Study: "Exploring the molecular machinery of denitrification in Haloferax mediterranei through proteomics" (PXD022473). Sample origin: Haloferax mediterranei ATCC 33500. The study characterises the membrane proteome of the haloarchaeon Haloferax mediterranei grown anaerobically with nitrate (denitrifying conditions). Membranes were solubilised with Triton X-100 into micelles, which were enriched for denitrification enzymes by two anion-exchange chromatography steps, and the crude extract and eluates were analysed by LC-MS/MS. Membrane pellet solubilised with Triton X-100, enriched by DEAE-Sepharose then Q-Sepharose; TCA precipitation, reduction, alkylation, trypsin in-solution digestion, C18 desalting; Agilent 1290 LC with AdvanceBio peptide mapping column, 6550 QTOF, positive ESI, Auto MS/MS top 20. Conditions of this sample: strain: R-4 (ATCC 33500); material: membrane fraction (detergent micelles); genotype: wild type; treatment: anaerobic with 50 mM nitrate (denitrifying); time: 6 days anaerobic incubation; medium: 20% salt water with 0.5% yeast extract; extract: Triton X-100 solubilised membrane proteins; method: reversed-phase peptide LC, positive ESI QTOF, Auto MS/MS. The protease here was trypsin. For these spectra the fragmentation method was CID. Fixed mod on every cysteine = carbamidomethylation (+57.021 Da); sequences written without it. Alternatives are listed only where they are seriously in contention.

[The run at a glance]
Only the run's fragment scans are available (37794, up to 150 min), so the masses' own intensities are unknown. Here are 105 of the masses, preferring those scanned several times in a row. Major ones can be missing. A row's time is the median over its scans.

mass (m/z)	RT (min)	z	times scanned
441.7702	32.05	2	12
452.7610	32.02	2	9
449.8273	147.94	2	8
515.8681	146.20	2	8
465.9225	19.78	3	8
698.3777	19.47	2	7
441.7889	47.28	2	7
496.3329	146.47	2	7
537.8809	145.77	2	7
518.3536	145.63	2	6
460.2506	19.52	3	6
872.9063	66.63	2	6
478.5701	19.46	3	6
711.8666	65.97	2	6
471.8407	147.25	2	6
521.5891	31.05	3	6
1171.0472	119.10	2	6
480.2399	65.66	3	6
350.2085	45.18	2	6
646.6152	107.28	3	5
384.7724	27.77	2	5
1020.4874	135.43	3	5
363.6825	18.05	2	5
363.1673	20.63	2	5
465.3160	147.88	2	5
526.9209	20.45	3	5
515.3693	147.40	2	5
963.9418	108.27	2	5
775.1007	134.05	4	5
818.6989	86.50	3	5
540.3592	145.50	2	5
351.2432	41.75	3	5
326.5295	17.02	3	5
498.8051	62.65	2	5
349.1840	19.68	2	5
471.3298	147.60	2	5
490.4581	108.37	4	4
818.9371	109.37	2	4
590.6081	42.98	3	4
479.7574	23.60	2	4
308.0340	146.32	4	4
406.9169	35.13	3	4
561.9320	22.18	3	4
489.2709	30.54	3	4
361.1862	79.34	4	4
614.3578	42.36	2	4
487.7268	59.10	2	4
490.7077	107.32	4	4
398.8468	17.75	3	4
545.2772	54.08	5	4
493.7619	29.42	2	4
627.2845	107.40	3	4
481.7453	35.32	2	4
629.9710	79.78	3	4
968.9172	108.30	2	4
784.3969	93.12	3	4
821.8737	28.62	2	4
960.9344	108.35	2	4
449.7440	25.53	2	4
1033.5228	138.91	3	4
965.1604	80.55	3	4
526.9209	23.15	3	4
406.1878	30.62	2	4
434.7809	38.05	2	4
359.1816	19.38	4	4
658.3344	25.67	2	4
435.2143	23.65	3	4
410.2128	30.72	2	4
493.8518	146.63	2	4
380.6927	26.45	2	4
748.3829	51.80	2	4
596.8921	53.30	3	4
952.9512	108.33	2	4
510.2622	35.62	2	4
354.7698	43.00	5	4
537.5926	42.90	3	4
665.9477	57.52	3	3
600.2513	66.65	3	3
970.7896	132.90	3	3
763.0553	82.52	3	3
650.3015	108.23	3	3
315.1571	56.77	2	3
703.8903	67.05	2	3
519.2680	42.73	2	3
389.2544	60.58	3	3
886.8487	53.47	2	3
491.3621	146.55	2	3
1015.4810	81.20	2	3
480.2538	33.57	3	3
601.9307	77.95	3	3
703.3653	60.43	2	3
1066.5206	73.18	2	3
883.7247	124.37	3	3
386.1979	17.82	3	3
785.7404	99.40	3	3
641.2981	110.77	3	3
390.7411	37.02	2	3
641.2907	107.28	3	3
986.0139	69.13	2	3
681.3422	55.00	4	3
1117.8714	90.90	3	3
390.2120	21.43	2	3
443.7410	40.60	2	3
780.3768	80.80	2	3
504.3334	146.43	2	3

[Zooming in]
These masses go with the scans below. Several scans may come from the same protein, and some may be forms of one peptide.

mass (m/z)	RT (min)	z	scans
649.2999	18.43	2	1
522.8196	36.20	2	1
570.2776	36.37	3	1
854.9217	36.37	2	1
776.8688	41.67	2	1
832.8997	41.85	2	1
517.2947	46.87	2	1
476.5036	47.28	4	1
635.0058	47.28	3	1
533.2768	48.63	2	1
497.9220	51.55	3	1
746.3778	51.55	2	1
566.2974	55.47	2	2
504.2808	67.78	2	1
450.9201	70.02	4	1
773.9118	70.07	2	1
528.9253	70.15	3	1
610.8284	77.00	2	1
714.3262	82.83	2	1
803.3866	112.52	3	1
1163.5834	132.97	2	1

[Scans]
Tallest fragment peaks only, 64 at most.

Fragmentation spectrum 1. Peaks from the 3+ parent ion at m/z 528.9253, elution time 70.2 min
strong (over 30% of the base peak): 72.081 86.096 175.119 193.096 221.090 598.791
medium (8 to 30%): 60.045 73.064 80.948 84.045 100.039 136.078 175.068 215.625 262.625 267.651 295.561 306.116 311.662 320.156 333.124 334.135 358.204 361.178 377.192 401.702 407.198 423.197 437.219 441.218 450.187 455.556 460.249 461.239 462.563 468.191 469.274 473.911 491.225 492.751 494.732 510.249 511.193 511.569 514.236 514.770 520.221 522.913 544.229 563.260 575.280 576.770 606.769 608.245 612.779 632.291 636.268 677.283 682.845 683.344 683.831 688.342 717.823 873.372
Fragment matches: y1 +R = 175.119, y3 +GE = 361.178, y4 +V = 460.249, y5 +D = 575.280, y9^2 = 520.221, y10^2 +I = 576.770, y12^2 +VI = 682.845, b2 +GY = 221.090, b3 +V = 320.156, a2 = 193.096, prec-H2O^3 = 522.913, immonium V = 72.081, immonium E-H2O = 84.045, immonium L/I = 86.096, immonium Y = 136.078, y12^2+i = 683.344
Leading candidate: GYVIIVPETDVGER with a calcium ion in place of two protons (+37.947 Da); the site is not settled
Conf.: high, 90%
Protein: Deoxyribonuclease (HFX_0728, I3R2J1)

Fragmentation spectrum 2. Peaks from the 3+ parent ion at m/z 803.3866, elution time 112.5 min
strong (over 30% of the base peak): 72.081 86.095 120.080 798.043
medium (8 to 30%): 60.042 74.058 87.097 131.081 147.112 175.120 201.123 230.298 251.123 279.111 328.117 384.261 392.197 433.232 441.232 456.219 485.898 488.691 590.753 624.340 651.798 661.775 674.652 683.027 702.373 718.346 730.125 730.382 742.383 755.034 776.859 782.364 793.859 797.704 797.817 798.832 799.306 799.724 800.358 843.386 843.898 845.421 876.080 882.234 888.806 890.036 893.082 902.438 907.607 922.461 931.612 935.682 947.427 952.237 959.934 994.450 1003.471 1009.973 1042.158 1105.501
Fragment matches: no assignments
Leading candidate: no peptide assigned

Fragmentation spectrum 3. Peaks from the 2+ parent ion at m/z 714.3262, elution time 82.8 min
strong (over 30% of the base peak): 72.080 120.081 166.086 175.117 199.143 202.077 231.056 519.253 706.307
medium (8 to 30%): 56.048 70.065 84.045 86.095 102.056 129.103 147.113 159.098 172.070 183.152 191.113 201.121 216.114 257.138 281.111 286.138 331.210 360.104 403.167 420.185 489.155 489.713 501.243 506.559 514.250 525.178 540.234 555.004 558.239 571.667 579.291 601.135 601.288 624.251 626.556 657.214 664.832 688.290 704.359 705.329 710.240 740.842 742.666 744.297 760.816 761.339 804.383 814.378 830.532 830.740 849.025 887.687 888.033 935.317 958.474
Fragment matches: y1 +F = 166.086, y2 +D = 281.111, y4 +ED = 525.178, y5 +V = 624.251, b4 = 420.185, b5 +V = 519.253, b8 +GEV = 804.383, b5-H2O = 501.243, b7-NH3 = 688.290, internal VGE = 286.138, internal EDD = 360.104, immonium V = 72.080, immonium F = 120.081
Leading candidate: SNFAVGEVVEDDF
Conf.: very high, 99%
Protein: Deoxyribonuclease (HFX_0728, I3R2J1)

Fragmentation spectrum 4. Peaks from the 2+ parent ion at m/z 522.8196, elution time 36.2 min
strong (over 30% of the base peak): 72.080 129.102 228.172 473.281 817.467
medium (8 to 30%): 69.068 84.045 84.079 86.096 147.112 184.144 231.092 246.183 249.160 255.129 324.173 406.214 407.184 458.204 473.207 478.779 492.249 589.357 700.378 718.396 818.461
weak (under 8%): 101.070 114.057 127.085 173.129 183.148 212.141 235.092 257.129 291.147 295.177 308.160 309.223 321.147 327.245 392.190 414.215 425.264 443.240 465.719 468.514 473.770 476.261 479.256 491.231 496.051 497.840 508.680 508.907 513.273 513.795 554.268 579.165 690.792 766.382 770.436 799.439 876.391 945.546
Fragment matches: y1 +K = 147.112, y2 +V = 246.183, y5 +ITE = 589.357, y5^2 = 295.177, y6 +E = 718.396, y7 +V = 817.467, y8 +K = 945.546, y8^2 = 473.281, b2 +VK = 228.172, b3 +V = 327.245, y1-H2O = 129.102, y6-H2O = 700.378, b3-H2O = 309.223, immonium V = 72.080, immonium E-H2O = 84.045, immonium K-NH3 = 84.079, immonium L/I = 86.096
Leading candidate: VKVEITEVK
Conf.: very high, 99%
Protein: Deoxyribonuclease (HFX_0728, I3R2J1)

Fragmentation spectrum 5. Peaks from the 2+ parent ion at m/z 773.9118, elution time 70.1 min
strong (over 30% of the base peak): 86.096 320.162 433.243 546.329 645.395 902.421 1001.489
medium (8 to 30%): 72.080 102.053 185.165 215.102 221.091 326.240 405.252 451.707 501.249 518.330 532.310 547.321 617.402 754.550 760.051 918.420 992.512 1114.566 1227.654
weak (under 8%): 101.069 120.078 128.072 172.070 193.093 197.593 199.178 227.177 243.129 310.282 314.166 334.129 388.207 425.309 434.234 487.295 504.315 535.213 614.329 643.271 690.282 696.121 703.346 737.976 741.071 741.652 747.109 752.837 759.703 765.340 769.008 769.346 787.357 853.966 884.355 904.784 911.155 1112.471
Relative to scan 1, the neutral mass is about 37.95 Da lighter. Recurring here: scan 1's b2 and b3. Shifted by that mass, divided by the ion's charge: scan 1's y9^2 to 501.249.
Fragment matches: y8 = 902.421, y8^2 = 451.707, y9 +V = 1001.489, y9^2 = 501.249, y10 +I = 1114.566, y11 +I = 1227.654, y11^2 = 614.329, b2 +GY = 221.091, b3 +V = 320.162, b4 +I = 433.243, b5 +I = 546.329, b6 +V = 645.395, y7-H2O = 787.357, a4 = 405.252, a5 = 518.330, a6 = 617.402, internal DV = 215.102, internal VII = 326.240, internal VIIV = 425.309, immonium V = 72.080, immonium L/I = 86.096, immonium E = 102.053
Leading candidate: GYVIIVPETDVGER
Conf.: high, 90%
Protein: Deoxyribonuclease (HFX_0728, I3R2J1)

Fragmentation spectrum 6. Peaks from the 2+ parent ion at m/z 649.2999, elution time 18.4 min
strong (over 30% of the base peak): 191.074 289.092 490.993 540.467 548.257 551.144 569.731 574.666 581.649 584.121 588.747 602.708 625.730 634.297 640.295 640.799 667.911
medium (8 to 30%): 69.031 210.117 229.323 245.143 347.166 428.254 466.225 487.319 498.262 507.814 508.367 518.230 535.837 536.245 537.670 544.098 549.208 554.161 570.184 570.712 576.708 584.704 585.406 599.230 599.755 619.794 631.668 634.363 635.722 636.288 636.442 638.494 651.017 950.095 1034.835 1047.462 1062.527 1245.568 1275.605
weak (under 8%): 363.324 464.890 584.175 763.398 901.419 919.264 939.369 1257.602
Fragment matches: no assignments
Leading candidate: unidentified

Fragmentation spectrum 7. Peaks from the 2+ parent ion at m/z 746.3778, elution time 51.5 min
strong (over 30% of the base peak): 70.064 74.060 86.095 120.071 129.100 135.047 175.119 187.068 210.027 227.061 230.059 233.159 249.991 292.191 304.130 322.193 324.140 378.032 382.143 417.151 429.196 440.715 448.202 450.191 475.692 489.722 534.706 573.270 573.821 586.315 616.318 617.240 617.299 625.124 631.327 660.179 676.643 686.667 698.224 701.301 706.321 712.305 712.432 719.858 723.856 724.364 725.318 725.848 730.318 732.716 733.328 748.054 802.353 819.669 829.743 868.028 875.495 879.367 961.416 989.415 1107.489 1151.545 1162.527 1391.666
Fragment matches: y1 +R = 175.119, y6 = 712.432, y7 +Y = 875.495, y9^2 +DR = 573.821, y10^2 +D = 631.327, b5 = 617.240, b7 +YV = 879.367, b8^2 +V = 489.722, b9 +E = 1107.489, b6-NH3^2 = 382.143, b8-NH3 = 961.416, a1 = 74.060, immonium P = 70.064, immonium L/I = 86.095
Leading candidate: TEDDRYVVEIPR
Conf.: very high, 99%
Protein: Deoxyribonuclease (HFX_0728, I3R2J1)

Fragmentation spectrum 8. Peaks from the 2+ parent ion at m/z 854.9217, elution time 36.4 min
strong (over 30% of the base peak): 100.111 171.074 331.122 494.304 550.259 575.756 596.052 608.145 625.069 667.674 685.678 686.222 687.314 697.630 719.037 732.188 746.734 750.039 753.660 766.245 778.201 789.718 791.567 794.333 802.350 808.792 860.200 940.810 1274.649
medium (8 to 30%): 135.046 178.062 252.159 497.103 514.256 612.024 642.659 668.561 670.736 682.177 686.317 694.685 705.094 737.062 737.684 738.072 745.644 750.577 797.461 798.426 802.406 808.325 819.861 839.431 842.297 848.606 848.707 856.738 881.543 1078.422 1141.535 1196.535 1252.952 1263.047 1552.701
Fragment matches: y14 = 1552.701, b4 = 514.256, b11 = 1141.535, b13^2 +ET = 686.317, y4-H2O = 550.259
Leading candidate: REVEAGAIEADETYR
Conf.: high, 90%
Protein: Deoxyribonuclease (HFX_0728, I3R2J1)

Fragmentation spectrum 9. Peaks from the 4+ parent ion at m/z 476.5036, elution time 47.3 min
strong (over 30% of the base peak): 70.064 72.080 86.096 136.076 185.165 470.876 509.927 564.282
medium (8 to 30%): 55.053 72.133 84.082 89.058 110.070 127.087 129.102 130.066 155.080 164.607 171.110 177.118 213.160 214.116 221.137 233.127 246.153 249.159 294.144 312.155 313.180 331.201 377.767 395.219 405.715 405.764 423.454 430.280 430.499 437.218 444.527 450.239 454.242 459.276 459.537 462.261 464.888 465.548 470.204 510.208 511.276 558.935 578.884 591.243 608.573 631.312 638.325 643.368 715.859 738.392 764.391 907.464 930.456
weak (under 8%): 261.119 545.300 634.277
Fragment matches: y2 +AR = 246.153, y4 +LA = 430.280, y5 +D = 545.300, y7^2 +QH = 405.715, y8 +P = 907.464, y8^2 = 454.242, y13^2 = 715.859, y14^2 +P = 764.391, y14^3 = 509.927, y15^3 +Y = 564.282, b2 +VL = 213.160, a2 = 185.165, internal PG-CO = 127.087, internal PG = 155.080, internal HDLA = 437.218, immonium P = 70.064, immonium V = 72.080, immonium L/I = 86.096, immonium H = 110.070, immonium Y = 136.076
Leading candidate: VLYPGLESHPQHDLAAR
Conf.: very high, 99%
Protein: Cystathionine gamma-synthase (metB2, I3R8P3)

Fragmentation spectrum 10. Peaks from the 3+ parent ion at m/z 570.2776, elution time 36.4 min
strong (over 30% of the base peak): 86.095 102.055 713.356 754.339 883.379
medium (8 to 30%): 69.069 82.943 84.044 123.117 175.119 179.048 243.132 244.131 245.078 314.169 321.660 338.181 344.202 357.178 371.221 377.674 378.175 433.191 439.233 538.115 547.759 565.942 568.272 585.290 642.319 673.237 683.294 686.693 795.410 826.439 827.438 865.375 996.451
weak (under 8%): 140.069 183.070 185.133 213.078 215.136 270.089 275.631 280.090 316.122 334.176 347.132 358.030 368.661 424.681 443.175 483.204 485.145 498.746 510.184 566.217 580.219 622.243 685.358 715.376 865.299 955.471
Fragment matches: y1 +R = 175.119, y2 +Y = 338.181, y3 +T = 439.233, y4 +E = 568.272, y5 +D = 683.294, y6 +A = 754.339, y6^2 = 377.674, y7 +E = 883.379, y8 +I = 996.451, b5 = 585.290, b6 +G = 642.319, b6^2 = 321.660, b7 +A = 713.356, b7^2 = 357.178, b8 +I = 826.439, b9 +E = 955.471, y4-H2O^2 = 275.631, y6-H2O^2 = 368.661, y7-H2O = 865.375, y7-H2O^2 = 433.191, a7 = 685.358, internal IE = 243.132, internal DE = 245.078, internal AIE = 314.169, immonium E-H2O = 84.044, immonium L/I = 86.095, immonium E = 102.055
Leading candidate: REVEAGAIEADETYR
Conf.: very high, 99%
Protein: Deoxyribonuclease (HFX_0728, I3R2J1)

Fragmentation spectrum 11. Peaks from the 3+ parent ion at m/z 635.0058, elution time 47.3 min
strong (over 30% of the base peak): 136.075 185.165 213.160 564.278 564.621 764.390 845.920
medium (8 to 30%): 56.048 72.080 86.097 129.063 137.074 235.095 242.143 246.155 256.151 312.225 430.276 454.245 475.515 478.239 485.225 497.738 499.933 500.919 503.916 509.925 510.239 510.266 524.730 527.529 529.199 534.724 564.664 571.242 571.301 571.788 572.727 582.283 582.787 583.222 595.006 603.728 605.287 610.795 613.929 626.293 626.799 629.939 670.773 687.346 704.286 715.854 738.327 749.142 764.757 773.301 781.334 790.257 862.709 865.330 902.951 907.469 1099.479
Same neutral mass as scan 9, in a different charge state and at about the same time. The peaks in common include scan 9's y2, y4, y8, y8^2, y13^2, y14^2, y14^3 and y15^3.
Fragment matches: y2 +AR = 246.155, y4 +LA = 430.276, y8 = 907.469, y8^2 = 454.245, y12^2 = 687.346, y13^2 +G = 715.854, y14^2 +P = 764.390, y14^3 = 509.925, y15^2 +Y = 845.920, y15^3 = 564.278, b2 +VL = 213.160, a2 = 185.165, immonium V = 72.080, immonium L/I = 86.097, immonium Y = 136.075
Leading candidate: VLYPGLESHPQHDLAAR
Conf.: high, 90%
Protein: Cystathionine gamma-synthase (metB2, I3R8P3)

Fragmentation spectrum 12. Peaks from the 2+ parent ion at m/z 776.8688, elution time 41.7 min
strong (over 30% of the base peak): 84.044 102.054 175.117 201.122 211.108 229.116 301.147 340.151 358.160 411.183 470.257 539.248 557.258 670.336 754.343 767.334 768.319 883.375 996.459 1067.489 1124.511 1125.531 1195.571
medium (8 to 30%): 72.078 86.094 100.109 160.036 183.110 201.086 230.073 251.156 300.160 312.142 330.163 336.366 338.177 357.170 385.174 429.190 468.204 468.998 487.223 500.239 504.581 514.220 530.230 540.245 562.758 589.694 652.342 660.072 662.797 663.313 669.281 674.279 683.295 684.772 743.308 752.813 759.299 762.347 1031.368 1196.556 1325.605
Against scan 10, the neutral mass is about 156.09 Da lighter. Shared peaks include scan 10's y1, y2, y5, y6, y7 and y8. Moved by the same mass: scan 10's b7 to 557.258 (b6 here), b8 to 670.336 (b7 here).
Fragment matches: y1 +R = 175.117, y2 +Y = 338.177, y5 +DET = 683.295, y6 +A = 754.343, y7 +E = 883.375, y8 +I = 996.459, y9 +A = 1067.489, y10 +G = 1124.511, y10^2 = 562.758, y11 +A = 1195.571, y12^2 +E = 662.797, b2 +EV = 229.116, b3 +E = 358.160, b4 +A = 429.190, b6 +GA = 557.258, b7 +I = 670.336, b2-H2O = 211.108, b3-H2O = 340.151, b4-H2O = 411.183, b5-H2O = 468.204, b6-H2O = 539.248, b7-H2O = 652.342, a1 = 102.054, a2 = 201.122, a3 = 330.163, internal EA = 201.086, immonium V = 72.078, immonium E-H2O = 84.044, immonium L/I = 86.094
Leading candidate: EVEAGAIEADETYR
Conf.: high, 90%
Protein: Deoxyribonuclease (HFX_0728, I3R2J1)

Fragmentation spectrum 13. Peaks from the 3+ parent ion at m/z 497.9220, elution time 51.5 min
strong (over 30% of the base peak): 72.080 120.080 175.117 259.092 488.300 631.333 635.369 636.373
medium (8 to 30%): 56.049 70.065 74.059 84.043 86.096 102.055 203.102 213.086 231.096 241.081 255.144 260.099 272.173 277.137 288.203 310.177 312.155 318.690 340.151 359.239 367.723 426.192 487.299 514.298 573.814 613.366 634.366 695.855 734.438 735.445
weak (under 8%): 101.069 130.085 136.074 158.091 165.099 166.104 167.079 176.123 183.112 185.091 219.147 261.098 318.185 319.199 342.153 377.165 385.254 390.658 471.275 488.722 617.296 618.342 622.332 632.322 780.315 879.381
The same neutral mass as scan 7, in a different charge state and at about the same time. The peaks in common include that scan's b7, y1, y9^2 and y10^2.
Fragment matches: y1 +R = 175.117, y2 +P = 272.173, y3 +I = 385.254, y4 +E = 514.298, y5 +V = 613.366, y9^2 = 573.814, y10^2 +D = 631.333, y11^2 +E = 695.855, b2 +TE = 231.096, b6 = 780.315, b6^2 = 390.658, b7 +V = 879.381, y1-NH3 = 158.091, y2-NH3 = 255.144, y10-H2O^2 = 622.332, b2-H2O = 213.086, a1 = 74.059, a2 = 203.102, immonium P = 70.065, immonium V = 72.080, immonium E-H2O = 84.043, immonium L/I = 86.096, immonium E = 102.055, immonium Y = 136.074
Leading candidate: TEDDRYVVEIPR
Conf.: very high, 99%
Protein: Deoxyribonuclease (HFX_0728, I3R2J1)

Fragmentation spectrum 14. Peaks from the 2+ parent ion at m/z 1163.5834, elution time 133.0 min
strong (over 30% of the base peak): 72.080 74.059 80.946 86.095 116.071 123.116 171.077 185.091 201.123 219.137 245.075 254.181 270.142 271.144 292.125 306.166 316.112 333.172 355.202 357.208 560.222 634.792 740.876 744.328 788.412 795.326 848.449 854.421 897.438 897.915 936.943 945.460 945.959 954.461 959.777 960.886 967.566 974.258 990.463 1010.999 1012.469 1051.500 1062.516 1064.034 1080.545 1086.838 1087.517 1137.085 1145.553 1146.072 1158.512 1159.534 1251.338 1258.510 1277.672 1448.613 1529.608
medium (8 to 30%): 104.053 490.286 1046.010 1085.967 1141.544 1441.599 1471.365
Fragment matches: y2 +TV = 219.137, y3 +S = 306.166, y5 +AL = 490.286, b2 +LS = 201.123, b4 +VG = 357.208, b10 = 1051.500, b12 +LI = 1277.672, b16^2 = 854.421, b18^2 +EA = 954.461, b19^2 +L = 1010.999, b18-H2O^2 = 945.460, internal DEA = 316.112, immonium V = 72.080, immonium T = 74.059, immonium L/I = 86.095
Leading candidate: LSVGVEHVDDLISDLDEALSTV
Conf.: high, 90%
Protein: Cystathionine gamma-synthase (metB2, I3R8P3)

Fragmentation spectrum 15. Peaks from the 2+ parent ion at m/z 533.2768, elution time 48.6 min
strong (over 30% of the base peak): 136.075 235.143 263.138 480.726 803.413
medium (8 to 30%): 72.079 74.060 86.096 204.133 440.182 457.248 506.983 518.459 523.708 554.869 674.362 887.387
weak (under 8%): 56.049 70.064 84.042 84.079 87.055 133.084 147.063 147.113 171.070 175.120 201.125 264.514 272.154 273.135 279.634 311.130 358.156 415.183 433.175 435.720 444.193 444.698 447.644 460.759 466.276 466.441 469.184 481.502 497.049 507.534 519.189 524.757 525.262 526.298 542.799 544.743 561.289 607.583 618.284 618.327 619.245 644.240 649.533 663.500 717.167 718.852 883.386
Fragment matches: y1 +K = 147.113, y2 +G = 204.133, y5 +EDI = 561.289, y6 +I = 674.362, y7 +E = 803.413, b2 +YV = 263.138, a2 = 235.143, prec-NH3^2 = 524.757, internal EDIG = 415.183, immonium V = 72.079, immonium K-NH3 = 84.079, immonium L/I = 86.096, immonium Y = 136.075, prec-NH3^2+i = 525.262
Leading candidate: YVEIEDIGK
Conf.: very high, 98%
Protein: Deoxyribonuclease (HFX_0728, I3R2J1)

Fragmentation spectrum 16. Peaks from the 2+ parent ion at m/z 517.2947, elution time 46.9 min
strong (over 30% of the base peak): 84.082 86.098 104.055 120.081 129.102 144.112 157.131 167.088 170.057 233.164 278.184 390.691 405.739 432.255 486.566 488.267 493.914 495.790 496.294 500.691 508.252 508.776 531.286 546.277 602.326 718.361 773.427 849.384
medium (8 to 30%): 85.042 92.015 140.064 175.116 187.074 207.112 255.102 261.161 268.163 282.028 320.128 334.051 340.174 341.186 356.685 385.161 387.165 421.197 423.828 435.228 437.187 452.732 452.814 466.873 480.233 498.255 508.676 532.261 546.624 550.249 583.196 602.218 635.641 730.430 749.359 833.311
Fragment matches: y1 +R = 175.116, y5 = 531.286, y6 +A = 602.326, y7 +K(carb) = 773.427, b2 +LF = 261.161, b3 +K(carb) = 432.255, b7 = 730.430, a2 = 233.164, prec-NH3^2 = 508.776, immonium L/I = 86.098, immonium F = 120.081
Leading candidate: LFK(carb)AGLGER
Conf.: high, 90%
Protein: ABC transporter permease (nosY, I3R8X4)

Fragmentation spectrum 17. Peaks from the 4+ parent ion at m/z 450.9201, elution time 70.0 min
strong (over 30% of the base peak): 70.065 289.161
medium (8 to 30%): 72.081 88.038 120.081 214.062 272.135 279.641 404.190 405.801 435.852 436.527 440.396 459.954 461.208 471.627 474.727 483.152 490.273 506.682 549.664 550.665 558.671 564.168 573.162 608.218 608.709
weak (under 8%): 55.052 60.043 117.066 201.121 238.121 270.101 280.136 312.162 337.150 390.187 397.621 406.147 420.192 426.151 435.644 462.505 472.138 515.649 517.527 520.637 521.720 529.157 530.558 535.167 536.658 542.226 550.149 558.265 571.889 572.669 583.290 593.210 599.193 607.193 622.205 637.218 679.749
Fragment matches: no assignments
Leading candidate: no peptide assigned

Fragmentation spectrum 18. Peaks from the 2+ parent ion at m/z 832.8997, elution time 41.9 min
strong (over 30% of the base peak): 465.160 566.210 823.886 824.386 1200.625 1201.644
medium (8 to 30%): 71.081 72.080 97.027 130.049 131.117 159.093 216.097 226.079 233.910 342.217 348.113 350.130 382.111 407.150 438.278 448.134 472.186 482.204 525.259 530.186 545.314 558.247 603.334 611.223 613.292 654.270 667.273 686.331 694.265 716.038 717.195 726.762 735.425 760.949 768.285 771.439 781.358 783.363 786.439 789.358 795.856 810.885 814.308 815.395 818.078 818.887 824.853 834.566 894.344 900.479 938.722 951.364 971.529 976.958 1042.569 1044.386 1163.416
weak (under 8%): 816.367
Fragment matches: no assignments
Leading candidate: no peptide assigned

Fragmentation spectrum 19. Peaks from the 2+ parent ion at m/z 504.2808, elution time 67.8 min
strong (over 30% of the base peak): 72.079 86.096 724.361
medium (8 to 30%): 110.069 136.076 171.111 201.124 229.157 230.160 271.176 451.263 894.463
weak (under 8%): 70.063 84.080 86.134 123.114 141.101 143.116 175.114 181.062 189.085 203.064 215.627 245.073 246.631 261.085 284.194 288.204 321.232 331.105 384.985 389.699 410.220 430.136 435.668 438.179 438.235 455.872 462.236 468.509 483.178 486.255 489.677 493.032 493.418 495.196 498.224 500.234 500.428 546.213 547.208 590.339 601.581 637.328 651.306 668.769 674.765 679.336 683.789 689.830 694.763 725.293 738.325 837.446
Fragment matches: y2 +LR = 288.204, y5 +DSF = 637.328, y6 +S = 724.361, y7 +I = 837.446, y8 +G = 894.463, b2 +LG = 171.111, b3 +I = 284.194, b5 +SD = 486.255, y2-NH3 = 271.176, y7-H2O^2 = 410.220, a2 = 143.116, immonium L/I = 86.096
Leading candidate: LGISDSFLR
Conf.: very high, 99%
Protein: Cystathionine gamma-synthase (metB2, I3R8P3)

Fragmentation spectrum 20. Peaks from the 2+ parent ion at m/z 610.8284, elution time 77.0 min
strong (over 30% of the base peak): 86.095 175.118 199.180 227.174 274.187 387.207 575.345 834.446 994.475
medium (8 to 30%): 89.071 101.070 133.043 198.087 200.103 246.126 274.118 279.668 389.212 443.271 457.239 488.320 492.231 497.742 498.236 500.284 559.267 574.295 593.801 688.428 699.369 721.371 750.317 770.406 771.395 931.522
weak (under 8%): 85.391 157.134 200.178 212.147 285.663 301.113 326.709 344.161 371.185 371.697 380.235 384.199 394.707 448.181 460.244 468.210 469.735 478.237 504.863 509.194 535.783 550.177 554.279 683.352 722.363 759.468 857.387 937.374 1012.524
Fragment matches: y1 +R = 175.118, y2 +V = 274.187, y3 +D = 389.212, y4 +A = 460.244, y5 +N = 574.295, y6 +F = 721.371, y7 +L = 834.446, y8 +C = 994.475, y8^2 = 497.742, y9^2 +L = 554.279, b2 +LL = 227.174, b3 +C = 387.207, b4 +L = 500.284, a2 = 199.180, internal NAD = 301.113, internal FNAD = 448.181, immonium L/I = 86.095, immonium C(cam) = 133.043
Leading candidate: LLCLFNADVR
Conf.: very high, 99%
Protein: Deoxyribonuclease (HFX_0728, I3R2J1)
Apparently also in the isolation window: QSQILEAQGDAISTVLR, charge 3, m/z 610.33; its peaks: b4 = 457.239, y4 = 488.320, b6 = 699.369, y7 = 759.468, b7 = 770.406, y9 = 931.522

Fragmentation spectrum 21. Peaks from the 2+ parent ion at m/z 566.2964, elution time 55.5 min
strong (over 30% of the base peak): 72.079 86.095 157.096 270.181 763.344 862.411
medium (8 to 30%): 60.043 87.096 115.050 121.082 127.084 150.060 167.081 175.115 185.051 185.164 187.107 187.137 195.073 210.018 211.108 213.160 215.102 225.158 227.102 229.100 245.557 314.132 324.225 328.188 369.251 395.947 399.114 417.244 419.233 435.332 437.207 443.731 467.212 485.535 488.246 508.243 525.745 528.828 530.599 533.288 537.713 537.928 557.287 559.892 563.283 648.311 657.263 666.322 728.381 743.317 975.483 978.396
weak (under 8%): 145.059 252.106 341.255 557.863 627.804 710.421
Fragment matches: y1 +R = 175.115, y5 = 533.288, y6 +D = 648.311, y7 +D = 763.344, y8 +V = 862.411, y9 +L = 975.483, y9^2 = 488.246, b2 +GV = 157.096, b3 +L = 270.181, b4 +V = 369.251, a4 = 341.255, prec-H2O^2 = 557.287, internal GG = 115.050, internal VL-CO = 185.164, internal VD-CO = 187.107, internal VL = 213.160, internal VD = 215.102, internal LVD = 328.188, immonium V = 72.079, immonium L/I = 86.095
Leading candidate: GVLVDDGGMLR
Conf.: very high, 99%
Protein: Uncharacterized protein (HFX_2979, I3R8T3)

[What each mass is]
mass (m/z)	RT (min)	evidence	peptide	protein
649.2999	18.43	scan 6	not assigned	-
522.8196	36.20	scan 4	VKVEITEVK	Deoxyribonuclease (I3R2J1)
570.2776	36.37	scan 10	REVEAGAIEADETYR	Deoxyribonuclease (I3R2J1)
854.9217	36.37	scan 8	REVEAGAIEADETYR	Deoxyribonuclease (I3R2J1)
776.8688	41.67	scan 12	EVEAGAIEADETYR	Deoxyribonuclease (I3R2J1)
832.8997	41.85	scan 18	not assigned	-
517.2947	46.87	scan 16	LFK(carb)AGLGER	nosY
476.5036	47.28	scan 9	VLYPGLESHPQHDLAAR	metB2
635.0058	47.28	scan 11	VLYPGLESHPQHDLAAR	metB2
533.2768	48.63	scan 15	YVEIEDIGK	Deoxyribonuclease (I3R2J1)
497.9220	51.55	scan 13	TEDDRYVVEIPR	Deoxyribonuclease (I3R2J1)
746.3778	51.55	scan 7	TEDDRYVVEIPR	Deoxyribonuclease (I3R2J1)
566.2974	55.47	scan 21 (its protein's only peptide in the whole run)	GVLVDDGGMLR	Uncharacterized protein (I3R8T3) (rests on one peptide)
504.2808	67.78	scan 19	LGISDSFLR	metB2
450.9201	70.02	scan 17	not assigned	-
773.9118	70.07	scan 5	GYVIIVPETDVGER	Deoxyribonuclease (I3R2J1)
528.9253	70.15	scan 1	GYVIIVPETDVGER and a calcium ion in place of two protons (+37.947 Da), position not fixed by the fragments	Deoxyribonuclease (I3R2J1)
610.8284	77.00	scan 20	LLCLFNADVR	Deoxyribonuclease (I3R2J1)
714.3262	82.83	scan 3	SNFAVGEVVEDDF	Deoxyribonuclease (I3R2J1)
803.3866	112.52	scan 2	not assigned	-
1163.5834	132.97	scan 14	LSVGVEHVDDLISDLDEALSTV	metB2

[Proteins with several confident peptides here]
- Scans 1, 3, 4, 5, 7, 8, 10, 12, 13, 15 and 20: 8 peptides of Deoxyribonuclease (HFX_0728, I3R2J1). These scans cover residues 7-43, 80-88 and 99-134 of its 134 residues.
- Scans 9, 11, 14 and 19: 3 peptides of Cystathionine gamma-synthase (metB2, I3R8P3). These scans cover residues 293-309 and 371-401 of its 401 residues.